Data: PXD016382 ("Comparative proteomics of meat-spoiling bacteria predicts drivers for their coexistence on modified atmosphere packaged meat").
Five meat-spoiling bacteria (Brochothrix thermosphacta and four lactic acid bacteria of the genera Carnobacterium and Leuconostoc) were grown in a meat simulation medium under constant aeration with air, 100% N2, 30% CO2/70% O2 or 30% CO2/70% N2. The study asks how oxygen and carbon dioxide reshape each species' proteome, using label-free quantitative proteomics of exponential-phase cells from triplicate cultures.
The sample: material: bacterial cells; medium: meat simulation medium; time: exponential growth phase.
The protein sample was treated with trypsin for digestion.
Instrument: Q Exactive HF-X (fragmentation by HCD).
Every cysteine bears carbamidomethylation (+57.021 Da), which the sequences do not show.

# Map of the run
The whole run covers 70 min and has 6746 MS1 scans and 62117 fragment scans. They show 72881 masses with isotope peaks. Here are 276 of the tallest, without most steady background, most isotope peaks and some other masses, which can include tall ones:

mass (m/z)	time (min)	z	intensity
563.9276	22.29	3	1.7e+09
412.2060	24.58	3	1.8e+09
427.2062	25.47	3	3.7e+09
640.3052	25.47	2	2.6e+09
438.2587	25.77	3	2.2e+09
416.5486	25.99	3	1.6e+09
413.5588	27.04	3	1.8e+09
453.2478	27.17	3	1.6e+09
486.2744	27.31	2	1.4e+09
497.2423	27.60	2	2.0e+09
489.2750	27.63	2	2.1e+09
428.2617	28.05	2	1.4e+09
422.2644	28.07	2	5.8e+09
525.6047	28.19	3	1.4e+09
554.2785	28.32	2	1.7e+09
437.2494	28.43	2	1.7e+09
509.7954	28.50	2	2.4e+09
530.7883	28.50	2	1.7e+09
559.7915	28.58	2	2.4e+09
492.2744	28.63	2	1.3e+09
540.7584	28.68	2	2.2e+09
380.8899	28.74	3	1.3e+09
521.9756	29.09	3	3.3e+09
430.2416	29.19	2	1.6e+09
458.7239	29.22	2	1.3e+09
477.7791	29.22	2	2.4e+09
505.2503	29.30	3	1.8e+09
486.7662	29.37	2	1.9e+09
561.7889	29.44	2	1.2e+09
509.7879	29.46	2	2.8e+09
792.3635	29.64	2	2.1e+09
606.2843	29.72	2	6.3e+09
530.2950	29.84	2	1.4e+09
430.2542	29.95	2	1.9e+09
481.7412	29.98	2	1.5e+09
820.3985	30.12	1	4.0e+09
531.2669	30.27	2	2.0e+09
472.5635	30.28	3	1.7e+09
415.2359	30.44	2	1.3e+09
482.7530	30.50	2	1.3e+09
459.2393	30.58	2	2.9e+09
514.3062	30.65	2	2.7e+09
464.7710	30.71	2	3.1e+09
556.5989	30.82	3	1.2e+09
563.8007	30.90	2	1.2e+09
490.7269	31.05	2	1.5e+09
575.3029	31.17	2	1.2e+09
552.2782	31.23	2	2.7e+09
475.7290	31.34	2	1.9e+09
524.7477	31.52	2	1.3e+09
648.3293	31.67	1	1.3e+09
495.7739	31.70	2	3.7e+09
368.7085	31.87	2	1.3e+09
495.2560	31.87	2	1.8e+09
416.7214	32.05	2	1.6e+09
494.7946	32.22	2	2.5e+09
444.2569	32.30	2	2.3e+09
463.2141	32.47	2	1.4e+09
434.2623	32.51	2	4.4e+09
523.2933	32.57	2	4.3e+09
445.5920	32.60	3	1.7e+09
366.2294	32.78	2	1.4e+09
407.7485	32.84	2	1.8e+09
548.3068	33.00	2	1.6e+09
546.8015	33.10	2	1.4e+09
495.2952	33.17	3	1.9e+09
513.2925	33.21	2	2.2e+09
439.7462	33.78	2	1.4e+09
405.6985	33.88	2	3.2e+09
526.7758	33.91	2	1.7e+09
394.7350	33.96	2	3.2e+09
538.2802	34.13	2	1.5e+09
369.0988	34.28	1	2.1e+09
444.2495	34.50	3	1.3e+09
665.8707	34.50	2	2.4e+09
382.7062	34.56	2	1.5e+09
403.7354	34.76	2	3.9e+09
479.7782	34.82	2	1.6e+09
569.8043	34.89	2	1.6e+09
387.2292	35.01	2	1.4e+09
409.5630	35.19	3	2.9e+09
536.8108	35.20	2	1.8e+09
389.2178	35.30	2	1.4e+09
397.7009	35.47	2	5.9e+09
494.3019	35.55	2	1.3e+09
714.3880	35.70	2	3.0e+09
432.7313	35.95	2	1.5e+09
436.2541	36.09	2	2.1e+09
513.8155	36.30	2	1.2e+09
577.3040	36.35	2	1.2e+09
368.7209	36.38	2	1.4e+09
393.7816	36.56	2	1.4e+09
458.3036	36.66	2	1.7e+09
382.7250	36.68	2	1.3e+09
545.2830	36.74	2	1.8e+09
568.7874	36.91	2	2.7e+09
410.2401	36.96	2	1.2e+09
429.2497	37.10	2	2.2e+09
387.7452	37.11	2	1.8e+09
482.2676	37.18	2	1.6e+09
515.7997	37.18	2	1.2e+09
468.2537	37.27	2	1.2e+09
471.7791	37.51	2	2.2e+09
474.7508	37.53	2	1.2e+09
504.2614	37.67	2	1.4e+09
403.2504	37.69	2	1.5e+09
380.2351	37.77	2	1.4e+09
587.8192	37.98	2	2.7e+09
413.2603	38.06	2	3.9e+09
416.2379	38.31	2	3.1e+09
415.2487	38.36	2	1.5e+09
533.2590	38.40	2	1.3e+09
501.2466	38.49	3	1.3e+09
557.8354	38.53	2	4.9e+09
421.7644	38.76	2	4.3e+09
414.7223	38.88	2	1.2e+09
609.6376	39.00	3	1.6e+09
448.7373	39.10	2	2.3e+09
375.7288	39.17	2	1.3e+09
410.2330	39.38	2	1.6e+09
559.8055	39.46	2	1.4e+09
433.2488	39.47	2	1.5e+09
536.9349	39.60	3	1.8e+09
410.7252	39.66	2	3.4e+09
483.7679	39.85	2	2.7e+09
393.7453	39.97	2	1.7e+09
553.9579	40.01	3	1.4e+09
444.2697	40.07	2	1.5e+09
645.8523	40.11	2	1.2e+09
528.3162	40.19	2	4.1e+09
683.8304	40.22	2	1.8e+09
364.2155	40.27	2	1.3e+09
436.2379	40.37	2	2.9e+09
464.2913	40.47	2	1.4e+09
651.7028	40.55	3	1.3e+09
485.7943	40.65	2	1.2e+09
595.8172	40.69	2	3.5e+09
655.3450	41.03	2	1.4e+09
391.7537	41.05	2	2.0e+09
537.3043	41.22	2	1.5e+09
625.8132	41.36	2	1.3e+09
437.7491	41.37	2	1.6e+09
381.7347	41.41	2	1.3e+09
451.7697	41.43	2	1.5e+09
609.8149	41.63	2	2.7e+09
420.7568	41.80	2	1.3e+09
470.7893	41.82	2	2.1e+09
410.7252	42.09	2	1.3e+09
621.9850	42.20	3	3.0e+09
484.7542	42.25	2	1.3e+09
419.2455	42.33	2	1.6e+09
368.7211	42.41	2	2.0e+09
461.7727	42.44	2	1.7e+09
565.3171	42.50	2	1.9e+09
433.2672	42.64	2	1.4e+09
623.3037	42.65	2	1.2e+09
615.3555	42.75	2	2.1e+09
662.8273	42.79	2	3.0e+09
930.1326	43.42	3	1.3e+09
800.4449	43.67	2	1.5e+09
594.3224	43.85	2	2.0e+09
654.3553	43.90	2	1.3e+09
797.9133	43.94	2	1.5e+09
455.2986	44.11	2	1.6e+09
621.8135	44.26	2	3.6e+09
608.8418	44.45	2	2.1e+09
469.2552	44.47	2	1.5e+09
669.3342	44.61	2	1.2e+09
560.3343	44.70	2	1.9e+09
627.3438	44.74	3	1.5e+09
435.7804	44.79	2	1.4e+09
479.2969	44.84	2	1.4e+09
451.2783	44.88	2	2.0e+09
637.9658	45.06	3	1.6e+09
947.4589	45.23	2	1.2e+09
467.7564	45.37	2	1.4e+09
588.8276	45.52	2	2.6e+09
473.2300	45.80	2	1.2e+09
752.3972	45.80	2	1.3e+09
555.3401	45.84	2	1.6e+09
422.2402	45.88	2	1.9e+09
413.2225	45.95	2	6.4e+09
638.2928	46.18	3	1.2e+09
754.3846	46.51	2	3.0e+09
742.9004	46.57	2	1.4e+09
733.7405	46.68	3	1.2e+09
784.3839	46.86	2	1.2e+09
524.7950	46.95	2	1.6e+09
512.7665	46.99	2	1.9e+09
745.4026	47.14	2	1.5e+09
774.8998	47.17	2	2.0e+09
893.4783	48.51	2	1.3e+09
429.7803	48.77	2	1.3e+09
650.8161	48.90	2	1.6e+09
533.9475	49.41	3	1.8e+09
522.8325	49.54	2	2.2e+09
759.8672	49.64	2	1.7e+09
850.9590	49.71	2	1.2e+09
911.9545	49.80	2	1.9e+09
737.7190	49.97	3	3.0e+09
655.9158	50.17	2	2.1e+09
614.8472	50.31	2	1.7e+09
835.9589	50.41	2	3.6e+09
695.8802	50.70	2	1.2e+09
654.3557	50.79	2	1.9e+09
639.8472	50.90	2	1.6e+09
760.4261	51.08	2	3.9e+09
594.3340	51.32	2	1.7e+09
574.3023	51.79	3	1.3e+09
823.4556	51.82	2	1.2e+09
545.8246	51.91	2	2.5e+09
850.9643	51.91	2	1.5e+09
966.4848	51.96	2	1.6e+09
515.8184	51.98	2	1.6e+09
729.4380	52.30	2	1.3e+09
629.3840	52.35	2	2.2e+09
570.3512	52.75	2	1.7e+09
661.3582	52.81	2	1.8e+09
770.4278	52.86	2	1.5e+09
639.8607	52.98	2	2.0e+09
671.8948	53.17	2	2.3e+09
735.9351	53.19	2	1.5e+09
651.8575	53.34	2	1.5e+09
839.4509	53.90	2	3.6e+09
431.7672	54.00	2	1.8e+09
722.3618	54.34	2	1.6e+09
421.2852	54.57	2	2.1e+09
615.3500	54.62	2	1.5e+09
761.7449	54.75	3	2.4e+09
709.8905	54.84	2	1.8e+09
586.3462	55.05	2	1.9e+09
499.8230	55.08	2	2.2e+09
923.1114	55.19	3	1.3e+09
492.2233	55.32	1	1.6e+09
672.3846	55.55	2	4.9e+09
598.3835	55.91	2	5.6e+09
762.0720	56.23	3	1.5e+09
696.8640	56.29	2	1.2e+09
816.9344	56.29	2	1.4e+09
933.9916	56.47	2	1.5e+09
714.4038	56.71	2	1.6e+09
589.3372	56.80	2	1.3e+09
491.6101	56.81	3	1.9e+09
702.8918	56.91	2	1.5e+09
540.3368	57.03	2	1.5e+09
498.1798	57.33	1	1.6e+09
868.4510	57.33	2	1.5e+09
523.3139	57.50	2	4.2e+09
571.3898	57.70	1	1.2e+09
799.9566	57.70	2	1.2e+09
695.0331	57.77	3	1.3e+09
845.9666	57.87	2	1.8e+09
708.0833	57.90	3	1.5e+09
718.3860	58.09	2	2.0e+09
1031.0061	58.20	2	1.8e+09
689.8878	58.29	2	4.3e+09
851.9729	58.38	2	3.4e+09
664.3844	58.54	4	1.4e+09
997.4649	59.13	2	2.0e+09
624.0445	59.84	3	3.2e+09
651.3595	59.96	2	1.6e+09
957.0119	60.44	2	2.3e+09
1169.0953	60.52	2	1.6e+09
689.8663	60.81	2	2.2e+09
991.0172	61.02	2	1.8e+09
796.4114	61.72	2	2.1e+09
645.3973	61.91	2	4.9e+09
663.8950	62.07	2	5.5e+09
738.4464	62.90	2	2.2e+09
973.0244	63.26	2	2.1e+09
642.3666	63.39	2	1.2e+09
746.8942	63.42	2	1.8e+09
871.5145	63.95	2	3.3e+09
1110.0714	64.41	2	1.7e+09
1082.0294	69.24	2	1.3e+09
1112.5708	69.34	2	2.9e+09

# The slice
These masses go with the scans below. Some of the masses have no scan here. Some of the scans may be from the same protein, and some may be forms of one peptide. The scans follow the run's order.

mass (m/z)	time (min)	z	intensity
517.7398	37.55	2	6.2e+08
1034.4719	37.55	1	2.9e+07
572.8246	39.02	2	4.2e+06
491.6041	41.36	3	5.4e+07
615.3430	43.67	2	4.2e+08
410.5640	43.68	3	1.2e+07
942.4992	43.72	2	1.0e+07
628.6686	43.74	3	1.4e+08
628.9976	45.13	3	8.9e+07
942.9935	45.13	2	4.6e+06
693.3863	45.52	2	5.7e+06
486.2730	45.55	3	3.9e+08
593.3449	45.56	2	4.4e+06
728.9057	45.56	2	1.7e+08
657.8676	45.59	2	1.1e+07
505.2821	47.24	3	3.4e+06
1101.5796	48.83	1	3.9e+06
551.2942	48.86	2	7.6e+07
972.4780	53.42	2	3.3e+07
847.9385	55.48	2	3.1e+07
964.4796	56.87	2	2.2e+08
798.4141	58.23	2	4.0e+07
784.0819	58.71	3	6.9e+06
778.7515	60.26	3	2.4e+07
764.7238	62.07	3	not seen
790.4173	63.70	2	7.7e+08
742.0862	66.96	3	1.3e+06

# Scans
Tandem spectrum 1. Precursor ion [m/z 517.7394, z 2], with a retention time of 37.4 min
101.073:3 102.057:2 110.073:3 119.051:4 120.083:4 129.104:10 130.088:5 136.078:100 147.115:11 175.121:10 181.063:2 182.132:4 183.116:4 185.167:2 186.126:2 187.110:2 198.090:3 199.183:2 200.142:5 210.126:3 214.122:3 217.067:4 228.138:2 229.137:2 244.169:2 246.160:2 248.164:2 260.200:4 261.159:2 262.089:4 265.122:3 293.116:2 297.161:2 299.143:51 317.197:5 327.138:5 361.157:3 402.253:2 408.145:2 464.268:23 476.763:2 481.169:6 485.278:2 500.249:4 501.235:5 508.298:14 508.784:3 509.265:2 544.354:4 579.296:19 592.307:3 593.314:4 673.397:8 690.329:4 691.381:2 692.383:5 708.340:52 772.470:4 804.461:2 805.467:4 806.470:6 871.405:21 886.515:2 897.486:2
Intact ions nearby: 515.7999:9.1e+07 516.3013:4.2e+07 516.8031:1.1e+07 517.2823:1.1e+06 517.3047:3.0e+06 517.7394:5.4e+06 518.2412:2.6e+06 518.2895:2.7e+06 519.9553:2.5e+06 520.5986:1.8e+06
Annotation: 175.121 y1; 246.160 y2; 317.197 y3; 464.268 y4; 579.296 y5; 708.340 y6; 871.405 y7; 327.138 b2; 690.329 y6-H2O; 299.143 a2; 265.122 internal-YE-CO; 293.116 internal-YE; 408.145 internal-YED; 102.057 Imm-E; 120.083 Imm-F; 136.078 Imm-Y
Candidate: YYEDFAAR
Assignment confidence: 99%
Protein: Acetate kinase (ackA, A0A2R8A1N6)

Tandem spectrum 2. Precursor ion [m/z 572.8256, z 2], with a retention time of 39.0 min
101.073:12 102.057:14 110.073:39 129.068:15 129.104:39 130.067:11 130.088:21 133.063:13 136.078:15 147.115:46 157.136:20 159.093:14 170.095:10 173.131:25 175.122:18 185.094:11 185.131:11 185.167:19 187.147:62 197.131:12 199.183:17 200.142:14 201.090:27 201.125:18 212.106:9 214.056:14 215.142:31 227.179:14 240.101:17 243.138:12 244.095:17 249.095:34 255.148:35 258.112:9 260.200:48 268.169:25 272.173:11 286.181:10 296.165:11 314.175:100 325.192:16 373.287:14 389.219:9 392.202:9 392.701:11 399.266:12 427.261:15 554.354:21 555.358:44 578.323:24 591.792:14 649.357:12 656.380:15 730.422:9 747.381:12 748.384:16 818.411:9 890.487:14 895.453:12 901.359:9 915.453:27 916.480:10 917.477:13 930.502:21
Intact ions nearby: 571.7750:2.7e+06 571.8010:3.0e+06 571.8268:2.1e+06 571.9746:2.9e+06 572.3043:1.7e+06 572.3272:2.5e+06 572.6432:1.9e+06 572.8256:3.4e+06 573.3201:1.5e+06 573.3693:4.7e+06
Annotation: 147.115 y1; 260.200 y2; 578.323 y6; 649.357 y7; 930.502 y10; 215.142 b2; 286.181 b3; 399.266 b4; 129.104 y1-H2O; 130.088 y1-NH3; 197.131 b2-H2O; 268.169 b3-H2O; 187.147 a2
Candidate: TIAIN[-17.0265]AGSSSLK
Assignment confidence: 90%
Protein: Acetate kinase (ackA, A0A2R8A1N6)

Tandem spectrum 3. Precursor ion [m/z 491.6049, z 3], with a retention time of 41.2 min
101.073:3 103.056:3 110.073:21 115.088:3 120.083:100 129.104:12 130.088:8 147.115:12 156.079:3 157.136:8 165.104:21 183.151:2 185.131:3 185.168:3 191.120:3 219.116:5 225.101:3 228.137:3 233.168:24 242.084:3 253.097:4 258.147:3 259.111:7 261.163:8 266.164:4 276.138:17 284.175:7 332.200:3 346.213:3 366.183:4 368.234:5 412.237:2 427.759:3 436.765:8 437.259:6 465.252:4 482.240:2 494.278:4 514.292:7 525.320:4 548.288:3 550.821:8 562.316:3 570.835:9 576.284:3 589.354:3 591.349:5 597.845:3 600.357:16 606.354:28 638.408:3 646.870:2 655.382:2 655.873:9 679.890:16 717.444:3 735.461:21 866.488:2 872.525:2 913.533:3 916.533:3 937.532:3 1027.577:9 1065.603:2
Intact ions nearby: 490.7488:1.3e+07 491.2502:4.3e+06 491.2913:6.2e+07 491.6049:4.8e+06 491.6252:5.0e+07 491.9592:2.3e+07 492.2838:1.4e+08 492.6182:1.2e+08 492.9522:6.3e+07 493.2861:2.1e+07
Annotation: 147.115 y1; 130.088 y1-NH3; 115.088 a2
Candidate: AAEM[+15.9949]LGRPLEELK
Assignment confidence: 60%
Runners-up: other, 40%
Protein: Acetate kinase (ackA, A0A2R8A1N6), if the peptide is right

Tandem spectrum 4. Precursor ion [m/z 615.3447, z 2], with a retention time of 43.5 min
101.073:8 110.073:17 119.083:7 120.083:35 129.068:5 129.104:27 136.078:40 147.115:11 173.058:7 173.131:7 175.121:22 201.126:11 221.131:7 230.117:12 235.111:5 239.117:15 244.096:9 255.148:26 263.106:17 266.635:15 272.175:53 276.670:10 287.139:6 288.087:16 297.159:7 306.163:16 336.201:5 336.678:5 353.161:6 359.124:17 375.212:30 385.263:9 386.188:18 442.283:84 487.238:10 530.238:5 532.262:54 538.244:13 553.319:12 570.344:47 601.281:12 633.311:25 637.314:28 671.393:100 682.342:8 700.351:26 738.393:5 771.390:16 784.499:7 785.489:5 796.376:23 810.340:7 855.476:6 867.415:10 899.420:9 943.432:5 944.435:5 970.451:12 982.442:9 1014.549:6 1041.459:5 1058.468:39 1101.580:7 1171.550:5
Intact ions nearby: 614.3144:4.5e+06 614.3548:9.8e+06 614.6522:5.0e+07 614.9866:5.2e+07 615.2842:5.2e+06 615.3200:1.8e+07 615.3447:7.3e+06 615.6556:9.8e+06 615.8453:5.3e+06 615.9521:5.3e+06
Annotation: 147.115 y1; 375.212 y3; 738.393 y6; 1014.549 y8; 1101.580 y9; 855.476 b7; 129.104 y1-H2O; 136.078 Imm-Y
Candidate: KSYLYSIPMK
Assignment confidence: 90%
Protein: Acetate kinase (ackA, A0A2R8A1N6)
Probable second peptide in the scan: TFHTGGVAGDDITQGLPR [z=3] - 175.121 y1; 272.175 y2; 385.263 y3; 386.188 b3; 442.283 y4; 487.238 b4; 570.344 y5; 601.281 b6; 671.393 y6; 700.351 b7; 771.390 b8; 1058.468 b11; 1171.550 b12

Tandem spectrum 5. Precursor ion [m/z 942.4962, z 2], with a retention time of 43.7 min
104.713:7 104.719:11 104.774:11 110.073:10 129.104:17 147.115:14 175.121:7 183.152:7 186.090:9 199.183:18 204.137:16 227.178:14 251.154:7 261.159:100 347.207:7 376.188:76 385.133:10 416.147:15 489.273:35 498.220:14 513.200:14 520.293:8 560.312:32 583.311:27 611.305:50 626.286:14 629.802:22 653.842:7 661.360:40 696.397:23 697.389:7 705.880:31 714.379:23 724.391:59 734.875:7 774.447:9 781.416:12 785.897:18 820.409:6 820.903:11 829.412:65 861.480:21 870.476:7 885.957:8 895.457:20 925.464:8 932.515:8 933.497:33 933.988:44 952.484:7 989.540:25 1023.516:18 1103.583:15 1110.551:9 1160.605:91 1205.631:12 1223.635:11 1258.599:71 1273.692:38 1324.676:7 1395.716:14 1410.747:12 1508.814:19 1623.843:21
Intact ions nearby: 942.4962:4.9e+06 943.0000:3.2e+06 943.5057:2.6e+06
Annotation: 147.115 y1; 204.137 y2; 261.159 y3; 376.188 y4; 489.273 y5; 560.312 y6; 661.360 y7; 774.447 y8; 861.480 y9; 932.515 y10; 989.540 y11; 1103.583 y12; 1160.605 y13; 1273.692 y14; 1410.747 y15; 705.880 y15(2+); 785.897 y16(2+); 829.412 y17(2+); 885.957 y18(2+); 227.178 b2; 611.305 b5; 724.391 b6; 781.416 b7; 895.457 b8; 952.484 b9; 1023.516 b10; 1110.551 b11; 1223.635 b12; 1324.676 b13; 1395.716 b14; 1508.814 b15; 1623.843 b16; 129.104 y1-H2O; 820.409 y17-H2O(2+); 820.903 y17-NH3(2+); 1205.631 b12-H2O; 653.842 b13-H2O(2+); 199.183 a2; 583.311 a5; 696.397 a6; 933.497 parent-H2O(2+); 933.988 parent-NH3(2+); 251.154 internal-HL; 385.133 internal-SCH; 498.220 internal-ISCH; 110.073 Imm-H
Candidate: LISCHLGNGASITAIDGGK
Assignment confidence: 99%
Protein: Acetate kinase (ackA, A0A2R8A1N6)

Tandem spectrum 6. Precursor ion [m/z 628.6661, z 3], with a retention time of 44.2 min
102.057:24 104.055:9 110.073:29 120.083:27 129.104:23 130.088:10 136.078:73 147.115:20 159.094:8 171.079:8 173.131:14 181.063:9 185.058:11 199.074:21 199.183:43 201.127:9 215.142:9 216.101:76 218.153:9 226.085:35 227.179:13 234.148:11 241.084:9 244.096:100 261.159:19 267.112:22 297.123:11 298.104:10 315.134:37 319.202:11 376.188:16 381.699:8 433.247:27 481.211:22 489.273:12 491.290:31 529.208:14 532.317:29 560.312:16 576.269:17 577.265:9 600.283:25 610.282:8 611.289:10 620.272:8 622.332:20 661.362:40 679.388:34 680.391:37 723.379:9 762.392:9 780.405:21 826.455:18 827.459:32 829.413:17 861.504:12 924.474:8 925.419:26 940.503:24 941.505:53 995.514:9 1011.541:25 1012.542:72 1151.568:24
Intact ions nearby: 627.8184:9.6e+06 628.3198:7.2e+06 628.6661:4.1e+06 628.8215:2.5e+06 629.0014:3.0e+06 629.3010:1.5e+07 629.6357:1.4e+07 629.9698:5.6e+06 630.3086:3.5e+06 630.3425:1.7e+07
Same neutral mass as scan 5, in a different charge state and at about the same time. Shared peaks include that scan's b2, y1, y3, y4, y5, y6, y7 and y17(2+).
Annotation: 147.115 y1; 261.159 y3; 376.188 y4; 489.273 y5; 560.312 y6; 661.362 y7; 829.413 y17(2+); 227.179 b2; 129.104 y1-H2O; 130.088 y1-NH3; 199.183 a2; 110.073 Imm-H
Candidate: LISCHLGNGASITAIDGGK
Assignment confidence: 90%
Protein: Acetate kinase (ackA, A0A2R8A1N6)
Probable second peptide in the scan: NEANFFVNTAK [z=2] - 218.153 y2; 244.096 b2; 315.134 b3; 319.202 y3; 433.247 y4; 532.317 y5; 679.388 y6; 826.455 y7; 940.503 y8; 1011.541 y9

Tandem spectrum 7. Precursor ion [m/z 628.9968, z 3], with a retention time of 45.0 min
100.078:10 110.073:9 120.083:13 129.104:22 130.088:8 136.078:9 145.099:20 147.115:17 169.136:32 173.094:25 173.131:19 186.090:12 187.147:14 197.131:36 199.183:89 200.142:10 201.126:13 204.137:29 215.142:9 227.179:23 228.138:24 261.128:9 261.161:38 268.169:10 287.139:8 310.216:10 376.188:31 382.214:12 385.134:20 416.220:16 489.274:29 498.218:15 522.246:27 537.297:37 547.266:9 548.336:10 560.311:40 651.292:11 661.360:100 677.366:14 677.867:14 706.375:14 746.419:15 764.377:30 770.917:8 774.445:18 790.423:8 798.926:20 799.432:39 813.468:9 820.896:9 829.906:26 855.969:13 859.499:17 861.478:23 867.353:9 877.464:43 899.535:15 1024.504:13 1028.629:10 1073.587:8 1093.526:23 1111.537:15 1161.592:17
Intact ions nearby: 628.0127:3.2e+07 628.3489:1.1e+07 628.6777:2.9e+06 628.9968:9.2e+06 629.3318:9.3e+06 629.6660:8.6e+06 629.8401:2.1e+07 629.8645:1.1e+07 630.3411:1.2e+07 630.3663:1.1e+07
Relative to scan 5, this peptide measures about 0.99 Da heavier. Shared peaks include that scan's y2, y3, y4, y5, y6, y7, y8 and y9. Shifted by that mass, divided by the ion's charge: that scan's b10 to 1024.504, b11 to 1111.537, y13 to 1161.592, y15(2+) to 706.375, y17(2+) to 829.906.
Annotation: 147.115 y1; 204.137 y2; 261.161 y3; 376.188 y4; 489.274 y5; 560.311 y6; 661.360 y7; 774.445 y8; 861.478 y9; 1161.592 y13; 706.375 y15(2+); 829.906 y17(2+); 227.179 b2; 1024.504 b10; 1111.537 b11; 129.104 y1-H2O; 130.088 y1-NH3; 820.896 y17-H2O(2+); 1093.526 b11-H2O; 547.266 b11-H2O(2+); 199.183 a2; 145.099 internal-TA-CO; 173.094 internal-TA; 173.131 internal-IS-CO; 187.147 internal-IT-CO; 197.131 internal-IT-H2O; 201.126 internal-IS; 215.142 internal-IT; 385.134 internal-SCH; 498.218 internal-ISCH; 110.073 Imm-H
Candidate: LISCHLGN[+0.9840]GASITAIDGGK
Assignment confidence: 95%
Protein: Acetate kinase (ackA, A0A2R8A1N6)

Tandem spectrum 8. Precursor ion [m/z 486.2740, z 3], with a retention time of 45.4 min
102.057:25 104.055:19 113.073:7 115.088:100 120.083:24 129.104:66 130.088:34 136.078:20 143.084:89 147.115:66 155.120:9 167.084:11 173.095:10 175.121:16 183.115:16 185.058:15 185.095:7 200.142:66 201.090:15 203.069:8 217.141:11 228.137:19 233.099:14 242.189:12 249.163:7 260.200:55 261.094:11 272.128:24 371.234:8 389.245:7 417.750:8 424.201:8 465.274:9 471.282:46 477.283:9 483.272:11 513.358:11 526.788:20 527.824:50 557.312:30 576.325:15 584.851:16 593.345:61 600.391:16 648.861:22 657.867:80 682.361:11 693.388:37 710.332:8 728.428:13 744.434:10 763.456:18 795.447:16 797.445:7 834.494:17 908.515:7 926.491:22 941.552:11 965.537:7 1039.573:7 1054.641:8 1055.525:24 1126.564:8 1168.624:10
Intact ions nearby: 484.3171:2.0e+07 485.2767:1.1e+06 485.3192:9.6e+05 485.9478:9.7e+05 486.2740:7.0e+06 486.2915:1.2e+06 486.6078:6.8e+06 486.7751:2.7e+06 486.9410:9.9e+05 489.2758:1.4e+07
Annotation: 147.115 y1; 260.200 y2; 389.245 y3; 728.428 y6; 941.552 y8; 471.282 y8(2+); 1054.641 y9; 527.824 y9(2+); 593.345 y10(2+); 657.867 y11(2+); 693.388 y12(2+); 143.084 b2; 272.128 b3; 129.104 y1-H2O; 130.088 y1-NH3; 242.189 y2-H2O; 371.234 y3-H2O; 648.861 y11-H2O(2+); 115.088 a2; 173.095 internal-AE-CO; 201.090 internal-AE; 233.099 internal-EM-CO; 261.094 internal-EM; 102.057 Imm-E; 104.055 Imm-M
Candidate: AAEMLGRPLEELK
Assignment confidence: 99%
Protein: Acetate kinase (ackA, A0A2R8A1N6)

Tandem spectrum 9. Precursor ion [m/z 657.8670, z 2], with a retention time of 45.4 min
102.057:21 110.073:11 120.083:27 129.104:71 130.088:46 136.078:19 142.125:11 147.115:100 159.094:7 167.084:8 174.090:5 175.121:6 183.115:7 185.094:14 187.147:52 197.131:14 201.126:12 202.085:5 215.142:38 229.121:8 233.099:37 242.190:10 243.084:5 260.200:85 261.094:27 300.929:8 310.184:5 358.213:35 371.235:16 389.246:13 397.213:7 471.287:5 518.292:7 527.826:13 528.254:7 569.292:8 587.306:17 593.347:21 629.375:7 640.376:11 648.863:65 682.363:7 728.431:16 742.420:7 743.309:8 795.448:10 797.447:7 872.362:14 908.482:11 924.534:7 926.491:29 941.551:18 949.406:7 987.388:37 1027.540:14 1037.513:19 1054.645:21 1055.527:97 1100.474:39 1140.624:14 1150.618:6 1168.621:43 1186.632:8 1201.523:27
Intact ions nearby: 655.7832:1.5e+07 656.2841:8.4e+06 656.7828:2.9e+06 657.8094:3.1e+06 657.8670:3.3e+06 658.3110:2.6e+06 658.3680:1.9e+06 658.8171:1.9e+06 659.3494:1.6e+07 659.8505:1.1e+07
Relative to scan 8, the neutral mass is about 142.08 Da lighter. The peaks in common include scan 8's y2, y3, y6, y8, y8(2+), y9, y9(2+) and y10(2+).
Annotation: 147.115 y1; 260.200 y2; 389.246 y3; 518.292 y4; 728.431 y6; 941.551 y8; 471.287 y8(2+); 1054.645 y9; 527.826 y9(2+); 593.347 y10(2+); 261.094 b2; 587.306 b5; 797.447 b7; 926.491 b8; 1055.527 b9; 1168.621 b10; 129.104 y1-H2O; 130.088 y1-NH3; 242.190 y2-H2O; 371.235 y3-H2O; 924.534 y8-NH3; 243.084 b2-H2O; 569.292 b5-H2O; 908.482 b8-H2O; 1037.513 b9-H2O; 1150.618 b10-H2O; 102.057 a1; 233.099 a2; 1027.540 a9; 1140.624 a10; 648.863 parent-H2O(2+)
Candidate: EMLGRPLEELK
Assignment confidence: 99%
Protein: Acetate kinase (ackA, A0A2R8A1N6)

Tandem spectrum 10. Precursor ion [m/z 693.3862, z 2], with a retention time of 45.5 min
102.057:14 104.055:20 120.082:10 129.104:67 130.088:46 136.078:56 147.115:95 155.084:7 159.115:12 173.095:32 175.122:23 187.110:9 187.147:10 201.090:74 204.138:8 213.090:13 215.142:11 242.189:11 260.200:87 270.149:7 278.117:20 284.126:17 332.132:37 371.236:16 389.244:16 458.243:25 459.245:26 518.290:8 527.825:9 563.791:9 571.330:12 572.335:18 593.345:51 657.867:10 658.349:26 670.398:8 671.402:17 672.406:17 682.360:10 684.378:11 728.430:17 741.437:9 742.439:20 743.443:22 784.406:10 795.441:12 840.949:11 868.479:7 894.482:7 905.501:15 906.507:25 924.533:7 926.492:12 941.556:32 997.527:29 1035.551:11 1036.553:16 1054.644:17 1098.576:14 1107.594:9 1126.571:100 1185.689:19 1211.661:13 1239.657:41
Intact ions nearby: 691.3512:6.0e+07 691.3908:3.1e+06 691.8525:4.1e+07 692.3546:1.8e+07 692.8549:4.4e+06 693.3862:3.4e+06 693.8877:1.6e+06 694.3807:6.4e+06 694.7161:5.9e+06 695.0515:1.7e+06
Relative to scan 9, the neutral mass is about 71.04 Da heavier. The peaks in common include scan 9's y2, y3, y4, y6, y8, y9, y9(2+) and y10(2+). Shifted by that mass: that scan's b2 to 332.132 (b3 here), b5 to 658.349 (b6 here), b7 to 868.479 (b8 here), b8 to 997.527 (b9 here), b9 to 1126.571 (b10 here).
Annotation: 147.115 y1; 260.200 y2; 389.244 y3; 518.290 y4; 728.430 y6; 941.556 y8; 1054.644 y9; 527.825 y9(2+); 1185.689 y10; 593.345 y10(2+); 657.867 y11(2+); 201.090 b2; 332.132 b3; 658.349 b6; 868.479 b8; 997.527 b9; 1126.571 b10; 563.791 b10(2+); 1239.657 b11; 129.104 y1-H2O; 130.088 y1-NH3; 242.189 y2-H2O; 371.236 y3-H2O; 924.533 y8-NH3; 173.095 a2; 1098.576 a10; 1211.661 a11; 684.378 parent-H2O(2+); 102.057 Imm-E; 104.055 Imm-M
Candidate: AEMLGRPLEELK
Assignment confidence: 99%
Protein: Acetate kinase (ackA, A0A2R8A1N6)

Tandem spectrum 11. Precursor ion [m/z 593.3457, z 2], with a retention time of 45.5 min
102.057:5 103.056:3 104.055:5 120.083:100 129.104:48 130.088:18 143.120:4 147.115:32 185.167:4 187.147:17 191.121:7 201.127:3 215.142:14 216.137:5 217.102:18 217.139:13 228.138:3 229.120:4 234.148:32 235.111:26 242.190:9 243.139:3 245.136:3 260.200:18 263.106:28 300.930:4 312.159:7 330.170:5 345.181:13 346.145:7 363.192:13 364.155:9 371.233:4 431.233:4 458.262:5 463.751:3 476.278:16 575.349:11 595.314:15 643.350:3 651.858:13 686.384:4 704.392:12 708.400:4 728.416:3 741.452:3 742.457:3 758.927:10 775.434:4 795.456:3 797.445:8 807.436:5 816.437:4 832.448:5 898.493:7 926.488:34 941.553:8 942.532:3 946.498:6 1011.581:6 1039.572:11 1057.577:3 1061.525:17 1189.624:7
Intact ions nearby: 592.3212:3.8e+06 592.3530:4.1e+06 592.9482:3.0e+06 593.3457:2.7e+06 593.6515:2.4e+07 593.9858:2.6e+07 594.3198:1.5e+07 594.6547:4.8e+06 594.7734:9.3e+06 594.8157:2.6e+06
Compared with scan 9, the neutral mass is about 129.04 Da lighter. The two peak together, so the shorter may have broken off the longer in the ion source. Recurring here: that scan's y1, y2 and y8. Moved by the same mass: that scan's b5 to 458.262 (b4 here), b8 to 797.445 (b7 here), b9 to 926.488 (b8 here), b10 to 1039.572 (b9 here).
Annotation: 147.115 y1; 260.200 y2; 941.553 y8; 245.136 b2; 458.262 b4; 797.445 b7; 926.488 b8; 463.751 b8(2+); 1039.572 b9; 129.104 y1-H2O; 130.088 y1-NH3; 242.190 y2-H2O; 371.233 y3-H2O; 217.139 a2; 898.493 a8; 1011.581 a9; 102.057 Imm-E; 104.055 Imm-M
Candidate: MLGRPLEELK
Assignment confidence: 99%
Protein: Acetate kinase (ackA, A0A2R8A1N6)

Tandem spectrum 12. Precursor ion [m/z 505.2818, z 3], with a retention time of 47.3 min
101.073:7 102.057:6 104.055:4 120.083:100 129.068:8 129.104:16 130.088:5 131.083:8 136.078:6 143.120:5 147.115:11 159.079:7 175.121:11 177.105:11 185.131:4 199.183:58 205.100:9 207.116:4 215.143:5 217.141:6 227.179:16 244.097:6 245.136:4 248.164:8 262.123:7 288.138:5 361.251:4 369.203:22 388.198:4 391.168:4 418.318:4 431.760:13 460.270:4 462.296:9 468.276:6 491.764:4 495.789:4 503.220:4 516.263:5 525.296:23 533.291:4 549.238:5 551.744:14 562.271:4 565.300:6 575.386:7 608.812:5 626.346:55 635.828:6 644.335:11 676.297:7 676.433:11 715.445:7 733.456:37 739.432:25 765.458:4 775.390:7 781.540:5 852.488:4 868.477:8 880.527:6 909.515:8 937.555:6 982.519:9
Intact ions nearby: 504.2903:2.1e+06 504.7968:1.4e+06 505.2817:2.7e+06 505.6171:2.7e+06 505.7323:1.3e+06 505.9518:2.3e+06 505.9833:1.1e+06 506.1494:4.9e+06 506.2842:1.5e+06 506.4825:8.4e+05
Annotation: 175.121 y1; 369.203 y3; 468.276 y4; 525.296 y5; 626.346 y6; 739.432 y7; 868.477 y8; 982.519 y9; 491.764 y9(2+); 565.300 y10(2+); 608.812 y11(2+); 644.335 y12(2+); 227.179 b2; 199.183 a2; 131.083 internal-AS-CO; 159.079 internal-AS; 185.131 internal-IA; 215.143 internal-IT; 244.097 internal-NE; 262.123 internal-FN; 391.168 internal-FNE; 102.057 Imm-E; 120.083 Imm-F
Candidate: IIASFNEITGVGHR
Assignment confidence: 99%
Protein: Acetate kinase (ackA, A0A2R8A1N6)

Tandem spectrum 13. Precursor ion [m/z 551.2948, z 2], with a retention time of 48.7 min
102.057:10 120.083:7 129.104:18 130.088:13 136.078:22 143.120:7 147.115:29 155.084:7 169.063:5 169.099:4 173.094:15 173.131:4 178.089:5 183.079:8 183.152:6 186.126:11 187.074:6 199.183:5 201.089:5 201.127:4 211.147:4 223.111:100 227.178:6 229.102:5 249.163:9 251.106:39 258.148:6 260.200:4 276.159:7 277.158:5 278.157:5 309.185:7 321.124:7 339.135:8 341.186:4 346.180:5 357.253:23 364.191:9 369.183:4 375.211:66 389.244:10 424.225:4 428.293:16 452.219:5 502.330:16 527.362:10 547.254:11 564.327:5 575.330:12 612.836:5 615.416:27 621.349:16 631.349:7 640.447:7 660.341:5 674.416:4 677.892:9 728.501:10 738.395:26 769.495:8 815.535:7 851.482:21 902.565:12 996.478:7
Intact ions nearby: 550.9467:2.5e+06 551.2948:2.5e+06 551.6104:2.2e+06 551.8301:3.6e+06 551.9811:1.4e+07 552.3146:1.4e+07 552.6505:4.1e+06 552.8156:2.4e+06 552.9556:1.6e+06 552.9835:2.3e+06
Against scan 4, this peptide measures about 128.10 Da lighter. Recurring here: that scan's y1, y3 and y6.
Annotation: 147.115 y1; 278.157 y2; 375.211 y3; 575.330 y5; 738.395 y6; 851.482 y7; 251.106 b2; 364.191 b3; 129.104 y1-H2O; 130.088 y1-NH3; 346.180 b3-H2O; 223.111 a2; 173.131 internal-SI-CO; 183.152 internal-IP-CO; 201.127 internal-SI; 211.147 internal-IP; 229.102 internal-PM; 249.163 internal-YL-CO; 277.158 internal-YL; 136.078 Imm-Y
Candidate: SYLYSIPMK
Assignment confidence: 99%
Protein: Acetate kinase (ackA, A0A2R8A1N6)
Probable second peptide in the scan: EASSIILLEK [z=2] - 201.089 b2; 276.159 y2; 389.244 y3; 502.330 y4; 615.416 y5; 728.501 y6; 815.535 y7; 902.565 y8

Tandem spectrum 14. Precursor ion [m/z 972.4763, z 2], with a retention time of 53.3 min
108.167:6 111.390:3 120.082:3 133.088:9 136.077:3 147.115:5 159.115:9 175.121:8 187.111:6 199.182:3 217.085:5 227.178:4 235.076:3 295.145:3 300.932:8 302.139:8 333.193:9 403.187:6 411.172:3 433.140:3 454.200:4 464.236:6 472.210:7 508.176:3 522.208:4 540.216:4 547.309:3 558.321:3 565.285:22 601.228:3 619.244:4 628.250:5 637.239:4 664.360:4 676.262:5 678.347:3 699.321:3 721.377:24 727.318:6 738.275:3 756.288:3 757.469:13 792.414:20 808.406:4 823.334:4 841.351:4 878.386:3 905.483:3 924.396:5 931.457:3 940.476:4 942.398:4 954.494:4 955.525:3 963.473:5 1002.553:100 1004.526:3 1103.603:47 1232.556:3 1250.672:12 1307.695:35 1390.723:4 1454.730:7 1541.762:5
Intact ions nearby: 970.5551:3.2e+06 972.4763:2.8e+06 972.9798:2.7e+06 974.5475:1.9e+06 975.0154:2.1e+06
Annotation: 175.121 y1; 333.193 y3; 464.236 y4; 565.285 y5; 664.360 y6; 721.377 y7; 792.414 y8; 1002.553 y10; 1103.603 y11; 1250.672 y12; 1307.695 y13; 1454.730 y14; 1541.762 y15; 187.111 b2; 302.139 b3; 403.187 b4; 841.351 b8; 942.398 b9; 472.210 b5-H2O; 619.244 b6-H2O; 823.334 b8-H2O; 924.396 b9-H2O; 159.115 a2; 940.476 parent-CH4SO(2+); 963.473 parent-H2O(2+); 217.085 internal-DT; 235.076 internal-SM[+15.9949]; 120.082 Imm-F
Candidate: SVDTSM[+15.9949]GFTPLAGVTMGTR
Assignment confidence: 99%
Protein: Acetate kinase (ackA, A0A2R8A1N6)

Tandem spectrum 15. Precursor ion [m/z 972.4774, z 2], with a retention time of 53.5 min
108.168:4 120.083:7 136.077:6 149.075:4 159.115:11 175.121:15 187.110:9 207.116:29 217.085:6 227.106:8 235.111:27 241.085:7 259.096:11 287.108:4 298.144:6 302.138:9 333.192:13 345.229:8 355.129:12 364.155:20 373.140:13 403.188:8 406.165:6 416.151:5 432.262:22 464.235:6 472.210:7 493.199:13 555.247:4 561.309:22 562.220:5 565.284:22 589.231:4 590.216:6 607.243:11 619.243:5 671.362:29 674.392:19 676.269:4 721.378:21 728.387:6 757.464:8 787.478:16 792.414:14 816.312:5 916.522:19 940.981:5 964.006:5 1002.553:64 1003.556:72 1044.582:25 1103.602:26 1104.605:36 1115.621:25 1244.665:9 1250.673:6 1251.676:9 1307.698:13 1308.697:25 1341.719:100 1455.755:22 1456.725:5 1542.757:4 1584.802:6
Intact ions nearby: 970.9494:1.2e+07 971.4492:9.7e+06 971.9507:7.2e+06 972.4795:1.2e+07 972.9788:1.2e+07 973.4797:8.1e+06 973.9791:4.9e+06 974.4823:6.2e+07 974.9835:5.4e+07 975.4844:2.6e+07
Same precursor as scan 14 and at about the same time. The peaks in common include scan 14's y4, y5, y7, y8, y10, y11, y12 and y13.
Annotation: 175.121 y1; 333.192 y3; 464.235 y4; 565.284 y5; 721.378 y7; 792.414 y8; 1002.553 y10; 1103.602 y11; 1250.673 y12; 1307.698 y13; 187.110 b2; 302.138 b3; 403.188 b4; 472.210 b5-H2O; 619.243 b6-H2O; 676.269 b7-H2O; 159.115 a2; 120.083 Imm-F; 1003.556 y10 iso1; 1251.676 y12 iso1
Candidate: SVDTSM[+15.9949]GFTPLAGVTMGTR
Assignment confidence: 99%
Protein: Acetate kinase (ackA, A0A2R8A1N6)

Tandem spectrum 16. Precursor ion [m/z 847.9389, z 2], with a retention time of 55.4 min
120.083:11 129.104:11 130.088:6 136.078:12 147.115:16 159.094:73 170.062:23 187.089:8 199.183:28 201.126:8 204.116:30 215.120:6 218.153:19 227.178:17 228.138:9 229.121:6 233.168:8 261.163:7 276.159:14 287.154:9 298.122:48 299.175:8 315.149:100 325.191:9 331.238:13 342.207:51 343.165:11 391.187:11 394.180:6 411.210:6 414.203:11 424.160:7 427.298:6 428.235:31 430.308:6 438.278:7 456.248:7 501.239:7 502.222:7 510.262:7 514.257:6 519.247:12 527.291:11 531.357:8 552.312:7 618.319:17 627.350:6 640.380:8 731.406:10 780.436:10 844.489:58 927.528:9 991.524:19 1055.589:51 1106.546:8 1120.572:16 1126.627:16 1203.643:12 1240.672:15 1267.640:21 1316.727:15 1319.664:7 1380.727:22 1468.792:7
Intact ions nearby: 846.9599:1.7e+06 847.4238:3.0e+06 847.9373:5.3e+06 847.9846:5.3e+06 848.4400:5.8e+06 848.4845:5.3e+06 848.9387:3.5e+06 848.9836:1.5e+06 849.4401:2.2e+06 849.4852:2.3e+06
Annotation: 147.115 y1; 218.153 y2; 331.238 y3; 430.308 y4; 531.357 y5; 844.489 y8; 991.524 y9; 1120.572 y10; 1267.640 y11; 1380.727 y12; 315.149 b2; 428.235 b3; 129.104 y1-H2O; 130.088 y1-NH3; 201.126 y2-NH3; 927.528 y9-CH4SO; 1203.643 y11-CH4SO; 1316.727 y12-CH4SO; 298.122 b2-NH3; 411.210 b3-NH3; 287.154 a2; 233.168 internal-LF-CO; 261.163 internal-LF; 424.160 internal-FEM[+15.9949]; 514.257 internal-PSETV; 120.083 Imm-F; 159.094 Imm-W
Candidate: WQLFEM[+15.9949]PSETVIAK
Assignment confidence: 99%
Protein: Acetate kinase (ackA, A0A2R8A1N6)

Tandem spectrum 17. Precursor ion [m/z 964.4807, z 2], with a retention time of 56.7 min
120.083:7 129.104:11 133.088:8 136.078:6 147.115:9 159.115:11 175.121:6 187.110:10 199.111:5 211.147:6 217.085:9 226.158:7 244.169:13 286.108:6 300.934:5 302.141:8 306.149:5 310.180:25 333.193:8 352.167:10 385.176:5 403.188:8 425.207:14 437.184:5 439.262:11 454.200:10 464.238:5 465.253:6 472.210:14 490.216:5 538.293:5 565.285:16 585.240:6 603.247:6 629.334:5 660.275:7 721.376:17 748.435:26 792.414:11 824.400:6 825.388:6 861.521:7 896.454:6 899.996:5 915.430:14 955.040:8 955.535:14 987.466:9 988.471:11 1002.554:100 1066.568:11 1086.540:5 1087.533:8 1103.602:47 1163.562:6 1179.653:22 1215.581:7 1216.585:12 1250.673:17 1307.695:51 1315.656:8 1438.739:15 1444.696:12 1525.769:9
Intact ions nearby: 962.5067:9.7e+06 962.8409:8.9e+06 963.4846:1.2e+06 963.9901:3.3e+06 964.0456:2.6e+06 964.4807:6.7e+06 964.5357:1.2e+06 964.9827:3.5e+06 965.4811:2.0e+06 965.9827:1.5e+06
Compared with scan 14, the neutral mass is about 15.99 Da lighter. The peaks in common include that scan's y4, y5, y7, y8, y10, y11, y12 and y13. Moved by the same mass: scan 14's y14 to 1438.739, y15 to 1525.769.
Annotation: 175.121 y1; 333.193 y3; 464.238 y4; 565.285 y5; 721.376 y7; 792.414 y8; 1002.554 y10; 1103.602 y11; 1250.673 y12; 1307.695 y13; 1438.739 y14; 1525.769 y15; 187.110 b2; 302.141 b3; 403.188 b4; 490.216 b5; 385.176 b4-H2O; 472.210 b5-H2O; 603.247 b6-H2O; 660.275 b7-H2O; 159.115 a2; 199.111 internal-TP; 211.147 internal-PL; 217.085 internal-DT; 306.149 internal-GFT; 120.083 Imm-F
Candidate: SVDTSMGFTPLAGVTMGTR
Assignment confidence: 99%
Protein: Acetate kinase (ackA, A0A2R8A1N6)
Probable second peptide in the scan: KPAQNEIDAVLPLIDYK [z=2] - 147.115 y1; 226.158 b2; 310.180 y2; 425.207 y3; 538.293 y4; 748.435 y6; 861.521 y7; 896.454 b8; 1066.568 b10; 1179.653 b11

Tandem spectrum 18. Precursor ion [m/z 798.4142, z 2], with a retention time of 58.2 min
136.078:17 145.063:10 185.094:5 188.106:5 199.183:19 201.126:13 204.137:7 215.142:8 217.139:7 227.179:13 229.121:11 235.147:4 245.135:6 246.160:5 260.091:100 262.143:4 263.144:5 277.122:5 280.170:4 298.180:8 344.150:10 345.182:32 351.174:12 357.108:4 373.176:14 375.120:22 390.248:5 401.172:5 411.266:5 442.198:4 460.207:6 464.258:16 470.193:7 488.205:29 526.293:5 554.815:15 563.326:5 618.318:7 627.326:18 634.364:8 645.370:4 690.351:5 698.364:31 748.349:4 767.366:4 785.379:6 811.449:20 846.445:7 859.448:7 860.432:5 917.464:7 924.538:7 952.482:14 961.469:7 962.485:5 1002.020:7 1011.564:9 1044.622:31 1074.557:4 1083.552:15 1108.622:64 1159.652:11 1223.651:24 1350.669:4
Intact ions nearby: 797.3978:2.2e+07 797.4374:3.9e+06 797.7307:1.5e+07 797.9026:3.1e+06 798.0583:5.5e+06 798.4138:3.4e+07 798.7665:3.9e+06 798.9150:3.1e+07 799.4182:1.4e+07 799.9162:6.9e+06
Annotation: 204.137 y2; 351.174 y3; 464.258 y4; 627.326 y5; 698.364 y6; 811.449 y7; 924.538 y8; 1011.564 y9; 1108.622 y10; 554.815 y10(2+); 1223.651 y11; 145.063 b2; 260.091 b3; 373.176 b4; 488.205 b5; 785.379 b8; 563.326 y5-CH4SO; 634.364 y6-CH4SO; 1044.622 y10-CH4SO; 1159.652 y11-CH4SO; 470.193 b5-H2O; 767.366 b8-H2O; 345.182 a4; 460.207 a5; 185.094 internal-PS; 199.183 internal-LI-CO; 201.126 internal-SL; 227.179 internal-LI; 229.121 internal-DI; 280.170 internal-PSL-H2O; 298.180 internal-PSL; 344.150 internal-DID; 401.172 internal-GDID; 411.266 internal-PSLI; 645.370 internal-PSLIAY; 136.078 Imm-Y
Candidate: SGDIDPSLIAYLM[+15.9949]GK
Assignment confidence: 99%
Protein: Acetate kinase (ackA, A0A2R8A1N6)
Probable second peptide in the scan: IMFEIDGVSEEVAR [z=2] - 245.135 b2; 246.160 y2; 690.351 y6; 846.445 y8; 961.469 y9; 1074.557 y10; 1350.669 y12

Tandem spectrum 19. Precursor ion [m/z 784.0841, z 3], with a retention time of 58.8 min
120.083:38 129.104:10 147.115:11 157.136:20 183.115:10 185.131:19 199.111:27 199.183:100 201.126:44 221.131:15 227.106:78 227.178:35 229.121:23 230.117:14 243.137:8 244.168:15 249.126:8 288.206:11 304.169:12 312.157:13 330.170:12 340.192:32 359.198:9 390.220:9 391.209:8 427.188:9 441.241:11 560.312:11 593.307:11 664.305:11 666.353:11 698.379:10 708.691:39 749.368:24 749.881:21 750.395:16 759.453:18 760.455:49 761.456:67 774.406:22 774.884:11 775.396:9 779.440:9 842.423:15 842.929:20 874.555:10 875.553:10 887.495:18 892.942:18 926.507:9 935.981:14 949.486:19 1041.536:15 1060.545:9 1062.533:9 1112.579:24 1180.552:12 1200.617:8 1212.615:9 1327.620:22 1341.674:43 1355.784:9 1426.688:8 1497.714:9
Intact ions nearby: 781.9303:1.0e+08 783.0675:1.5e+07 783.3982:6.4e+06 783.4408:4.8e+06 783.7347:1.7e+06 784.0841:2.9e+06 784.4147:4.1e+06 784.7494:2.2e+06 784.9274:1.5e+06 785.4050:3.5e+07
Annotation: 147.115 y1; 244.168 y2; 391.209 y3; 593.307 y5; 1180.552 y10; 1327.620 y11; 664.305 y11(2+); 1426.688 y12; 1497.714 y13; 749.368 y13(2+); 842.423 y15(2+); 892.942 y16(2+); 949.486 y17(2+); 1062.533 y19(2+); 708.691 y19(3+); 227.178 b2; 129.104 y1-H2O; 199.183 a2; 340.192 internal-LPE; 359.198 internal-TSVA; 441.241 internal-PEIT; 120.083 Imm-F; 842.929 y15(2+) iso1
Candidate: LLPEITSVAVFDTSFHTTM[+15.9949]PK
Assignment confidence: 99%
Protein: Acetate kinase (ackA, A0A2R8A1N6)

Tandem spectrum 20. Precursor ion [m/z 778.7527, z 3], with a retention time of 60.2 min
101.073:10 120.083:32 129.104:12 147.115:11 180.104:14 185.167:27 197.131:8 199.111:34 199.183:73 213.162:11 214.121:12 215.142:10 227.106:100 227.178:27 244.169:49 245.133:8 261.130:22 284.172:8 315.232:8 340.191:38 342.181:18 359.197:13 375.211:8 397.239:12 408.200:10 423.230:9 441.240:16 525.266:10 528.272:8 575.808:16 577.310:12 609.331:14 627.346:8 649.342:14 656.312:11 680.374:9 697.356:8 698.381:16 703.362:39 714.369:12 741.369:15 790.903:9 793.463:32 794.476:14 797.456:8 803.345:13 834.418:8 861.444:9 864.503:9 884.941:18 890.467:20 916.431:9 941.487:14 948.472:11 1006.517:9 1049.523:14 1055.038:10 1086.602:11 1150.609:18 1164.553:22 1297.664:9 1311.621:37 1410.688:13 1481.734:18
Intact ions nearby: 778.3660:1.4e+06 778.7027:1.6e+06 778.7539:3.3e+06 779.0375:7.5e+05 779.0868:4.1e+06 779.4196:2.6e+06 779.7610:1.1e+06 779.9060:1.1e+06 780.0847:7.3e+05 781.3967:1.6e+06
Compared with scan 19, this peptide measures about 15.99 Da lighter. Recurring here: that scan's b2, y1 and y2. Moved by the same mass, divided by the ion's charge: scan 19's y3 to 375.211, y5 to 577.310, y10 to 1164.553, y11 to 1311.621, y11(2+) to 656.312.
Annotation: 147.115 y1; 244.169 y2; 375.211 y3; 577.310 y5; 714.369 y6; 861.444 y7; 948.472 y8; 1049.523 y9; 525.266 y9(2+); 1164.553 y10; 1311.621 y11; 656.312 y11(2+); 1410.688 y12; 1481.734 y13; 741.369 y13(2+); 790.903 y14(2+); 834.418 y15(2+); 884.941 y16(2+); 941.487 y17(2+); 703.362 y19(3+); 227.178 b2; 129.104 y1-H2O; 199.183 a2; 340.191 internal-LPE; 359.197 internal-TSVA; 441.240 internal-PEIT; 528.272 internal-PEITS; 627.346 internal-PEITSV; 120.083 Imm-F
Candidate: LLPEITSVAVFDTSFHTTMPK
Assignment confidence: 99%
Protein: Acetate kinase (ackA, A0A2R8A1N6)

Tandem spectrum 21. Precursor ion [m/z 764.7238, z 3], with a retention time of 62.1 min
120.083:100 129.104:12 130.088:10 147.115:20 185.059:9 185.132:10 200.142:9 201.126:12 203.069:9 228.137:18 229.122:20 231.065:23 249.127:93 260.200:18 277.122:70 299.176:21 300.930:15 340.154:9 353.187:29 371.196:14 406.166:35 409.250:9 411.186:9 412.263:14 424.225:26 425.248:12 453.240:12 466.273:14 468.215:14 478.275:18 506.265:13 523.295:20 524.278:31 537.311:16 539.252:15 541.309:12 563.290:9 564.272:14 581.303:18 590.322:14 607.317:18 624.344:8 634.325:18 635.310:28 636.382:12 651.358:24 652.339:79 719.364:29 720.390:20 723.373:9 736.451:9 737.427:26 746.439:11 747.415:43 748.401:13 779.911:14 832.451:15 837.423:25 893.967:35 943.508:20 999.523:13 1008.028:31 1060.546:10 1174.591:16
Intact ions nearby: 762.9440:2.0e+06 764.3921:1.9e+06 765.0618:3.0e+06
Annotation: 147.115 y1; 260.200 y2; 723.373 y12(2+); 779.911 y13(2+); 837.423 y14(2+); 893.967 y15(2+); 943.508 y16(2+); 1008.028 y17(2+); 277.122 b2; 406.166 b3; 129.104 y1-H2O; 130.088 y1-NH3; 249.127 a2; 120.083 Imm-F
Candidate: FEEVLDINDHEFAVEMLLK via the M+1 peak
Assignment confidence: 90%
Protein: Acetate kinase (ackA, A0A2R8A1N6)

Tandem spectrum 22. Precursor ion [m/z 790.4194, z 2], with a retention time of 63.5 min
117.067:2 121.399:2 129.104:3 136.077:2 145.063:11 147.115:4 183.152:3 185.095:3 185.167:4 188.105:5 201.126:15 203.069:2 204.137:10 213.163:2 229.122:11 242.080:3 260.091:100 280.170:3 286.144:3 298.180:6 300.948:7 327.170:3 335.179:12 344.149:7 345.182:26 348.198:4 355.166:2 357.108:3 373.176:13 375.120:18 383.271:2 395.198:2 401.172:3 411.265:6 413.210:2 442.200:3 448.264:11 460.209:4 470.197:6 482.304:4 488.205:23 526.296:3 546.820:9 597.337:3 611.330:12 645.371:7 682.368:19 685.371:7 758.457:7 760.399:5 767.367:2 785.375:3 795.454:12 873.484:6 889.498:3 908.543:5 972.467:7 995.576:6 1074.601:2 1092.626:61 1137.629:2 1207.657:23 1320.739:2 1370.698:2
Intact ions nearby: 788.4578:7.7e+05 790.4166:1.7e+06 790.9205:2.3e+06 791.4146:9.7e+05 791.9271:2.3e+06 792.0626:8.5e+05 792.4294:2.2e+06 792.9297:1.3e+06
Relative to scan 18, the neutral mass is about 15.99 Da lighter. Shared peaks include that scan's b2, b3, b4, b5, b8 and y2. Moved by the same mass: scan 18's y3 to 335.179, y4 to 448.264, y5 to 611.330, y6 to 682.368, y7 to 795.454.
Annotation: 147.115 y1; 204.137 y2; 335.179 y3; 448.264 y4; 611.330 y5; 682.368 y6; 795.454 y7; 908.543 y8; 995.576 y9; 1092.626 y10; 546.820 y10(2+); 1207.657 y11; 1320.739 y12; 145.063 b2; 260.091 b3; 373.176 b4; 488.205 b5; 785.375 b8; 129.104 y1-H2O; 242.080 b3-H2O; 355.166 b4-H2O; 470.197 b5-H2O; 767.367 b8-H2O; 117.067 a2; 345.182 a4; 460.209 a5; 185.095 internal-PS; 201.126 internal-SL; 229.122 internal-DI; 280.170 internal-PSL-H2O; 286.144 internal-GDI; 298.180 internal-PSL; 344.149 internal-DID; 348.198 internal-IAY; 401.172 internal-GDID; 411.265 internal-PSLI; 413.210 internal-IDPS; 482.304 internal-PSLIA; 645.371 internal-PSLIAY; 136.077 Imm-Y
Candidate: SGDIDPSLIAYLMGK
Assignment confidence: 99%
Protein: Acetate kinase (ackA, A0A2R8A1N6)

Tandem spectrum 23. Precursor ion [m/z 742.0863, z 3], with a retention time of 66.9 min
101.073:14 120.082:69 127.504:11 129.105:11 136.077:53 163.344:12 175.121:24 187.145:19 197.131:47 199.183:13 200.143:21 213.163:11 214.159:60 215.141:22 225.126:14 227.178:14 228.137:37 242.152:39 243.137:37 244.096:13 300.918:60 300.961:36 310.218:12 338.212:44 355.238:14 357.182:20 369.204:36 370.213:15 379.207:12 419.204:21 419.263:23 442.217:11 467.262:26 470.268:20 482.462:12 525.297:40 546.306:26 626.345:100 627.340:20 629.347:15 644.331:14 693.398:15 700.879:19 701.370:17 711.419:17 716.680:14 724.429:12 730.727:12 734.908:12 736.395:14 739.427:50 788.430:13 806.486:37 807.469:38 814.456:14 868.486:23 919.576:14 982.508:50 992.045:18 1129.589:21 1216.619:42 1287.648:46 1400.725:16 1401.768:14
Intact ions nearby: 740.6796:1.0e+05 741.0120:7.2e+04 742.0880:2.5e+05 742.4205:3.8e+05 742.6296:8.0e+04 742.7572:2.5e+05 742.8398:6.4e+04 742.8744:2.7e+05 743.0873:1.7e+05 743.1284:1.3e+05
Relative to scan 12, the neutral mass is about 710.41 Da heavier. The peaks in common include that scan's y1, y3, y5, y6, y7, y8, y9 and y12(2+).
Annotation: 175.121 y1; 369.204 y3; 525.297 y5; 626.345 y6; 739.427 y7; 370.213 y7(2+); 868.486 y8; 982.508 y9; 1129.589 y10; 1216.619 y11; 1287.648 y12; 644.331 y12(2+); 1400.725 y13; 700.879 y13(2+); 992.045 y18(2+); 242.152 b2; 355.238 b3; 711.419 b6; 225.126 b2-NH3; 338.212 b3-NH3; 467.262 b4-NH3; 693.398 b6-H2O; 806.486 b7-H2O; 807.469 b7-NH3; 919.576 b8-H2O; 101.073 a1; 214.159 a2; 736.395 parent-NH3(3+); 187.145 internal-IT-CO; 197.131 internal-IT-H2O; 199.183 internal-LL-CO; 200.143 internal-LN-CO; 215.141 internal-IT; 227.178 internal-LL; 228.137 internal-LN; 243.137 internal-LE; 244.096 internal-NE; 357.182 internal-ELN; 470.268 internal-LELN; 120.082 Imm-F
Candidate: QLLELNIIASFNEITGVGHR
Assignment confidence: 99%
Protein: Acetate kinase (ackA, A0A2R8A1N6)

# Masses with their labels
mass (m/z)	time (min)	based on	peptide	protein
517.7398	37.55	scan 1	YYEDFAAR	ackA
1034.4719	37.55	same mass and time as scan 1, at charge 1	YYEDFAAR	ackA
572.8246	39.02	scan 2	TIAIN[-17.0265]AGSSSLK	ackA
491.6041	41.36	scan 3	AAEM[+15.9949]LGRPLEELK (uncertain)	ackA, if the peptide is right
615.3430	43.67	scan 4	KSYLYSIPMK	ackA
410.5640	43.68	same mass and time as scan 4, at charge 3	KSYLYSIPMK	ackA
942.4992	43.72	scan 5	LISCHLGNGASITAIDGGK	ackA
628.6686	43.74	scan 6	LISCHLGNGASITAIDGGK	ackA
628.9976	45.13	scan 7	LISCHLGN[+0.9840]GASITAIDGGK	ackA
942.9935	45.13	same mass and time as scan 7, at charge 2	LISCHLGN[+0.9840]GASITAIDGGK	ackA
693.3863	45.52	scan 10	AEMLGRPLEELK	ackA
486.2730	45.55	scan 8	AAEMLGRPLEELK	ackA
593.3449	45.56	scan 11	MLGRPLEELK	ackA
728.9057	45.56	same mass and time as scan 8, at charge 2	AAEMLGRPLEELK	ackA
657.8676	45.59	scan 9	EMLGRPLEELK	ackA
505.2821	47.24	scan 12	IIASFNEITGVGHR	ackA
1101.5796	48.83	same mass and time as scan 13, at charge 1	SYLYSIPMK	ackA
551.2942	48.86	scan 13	SYLYSIPMK	ackA
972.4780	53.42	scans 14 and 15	SVDTSM[+15.9949]GFTPLAGVTMGTR	ackA
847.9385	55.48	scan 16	WQLFEM[+15.9949]PSETVIAK	ackA
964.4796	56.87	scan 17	SVDTSMGFTPLAGVTMGTR	ackA
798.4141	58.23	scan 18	SGDIDPSLIAYLM[+15.9949]GK	ackA
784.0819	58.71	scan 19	LLPEITSVAVFDTSFHTTM[+15.9949]PK	ackA
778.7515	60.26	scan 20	LLPEITSVAVFDTSFHTTMPK	ackA
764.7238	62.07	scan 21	FEEVLDINDHEFAVEMLLK via the M+1 peak	ackA
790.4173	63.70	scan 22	SGDIDPSLIAYLMGK	ackA
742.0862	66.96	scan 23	QLLELNIIASFNEITGVGHR	ackA

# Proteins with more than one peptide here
- Scans 1, 2, 4, 5, 6, 7, 8, 9, 10, 11, 12, 13, 14, 15, 16, 17, 18, 19, 20, 21, 22 and 23: 16 peptides of Acetate kinase (ackA, A0A2R8A1N6). These scans cover residues 4-29, 52-90, 136-174 and 190-255 of its 396 residues. Scan 3 may belong here too.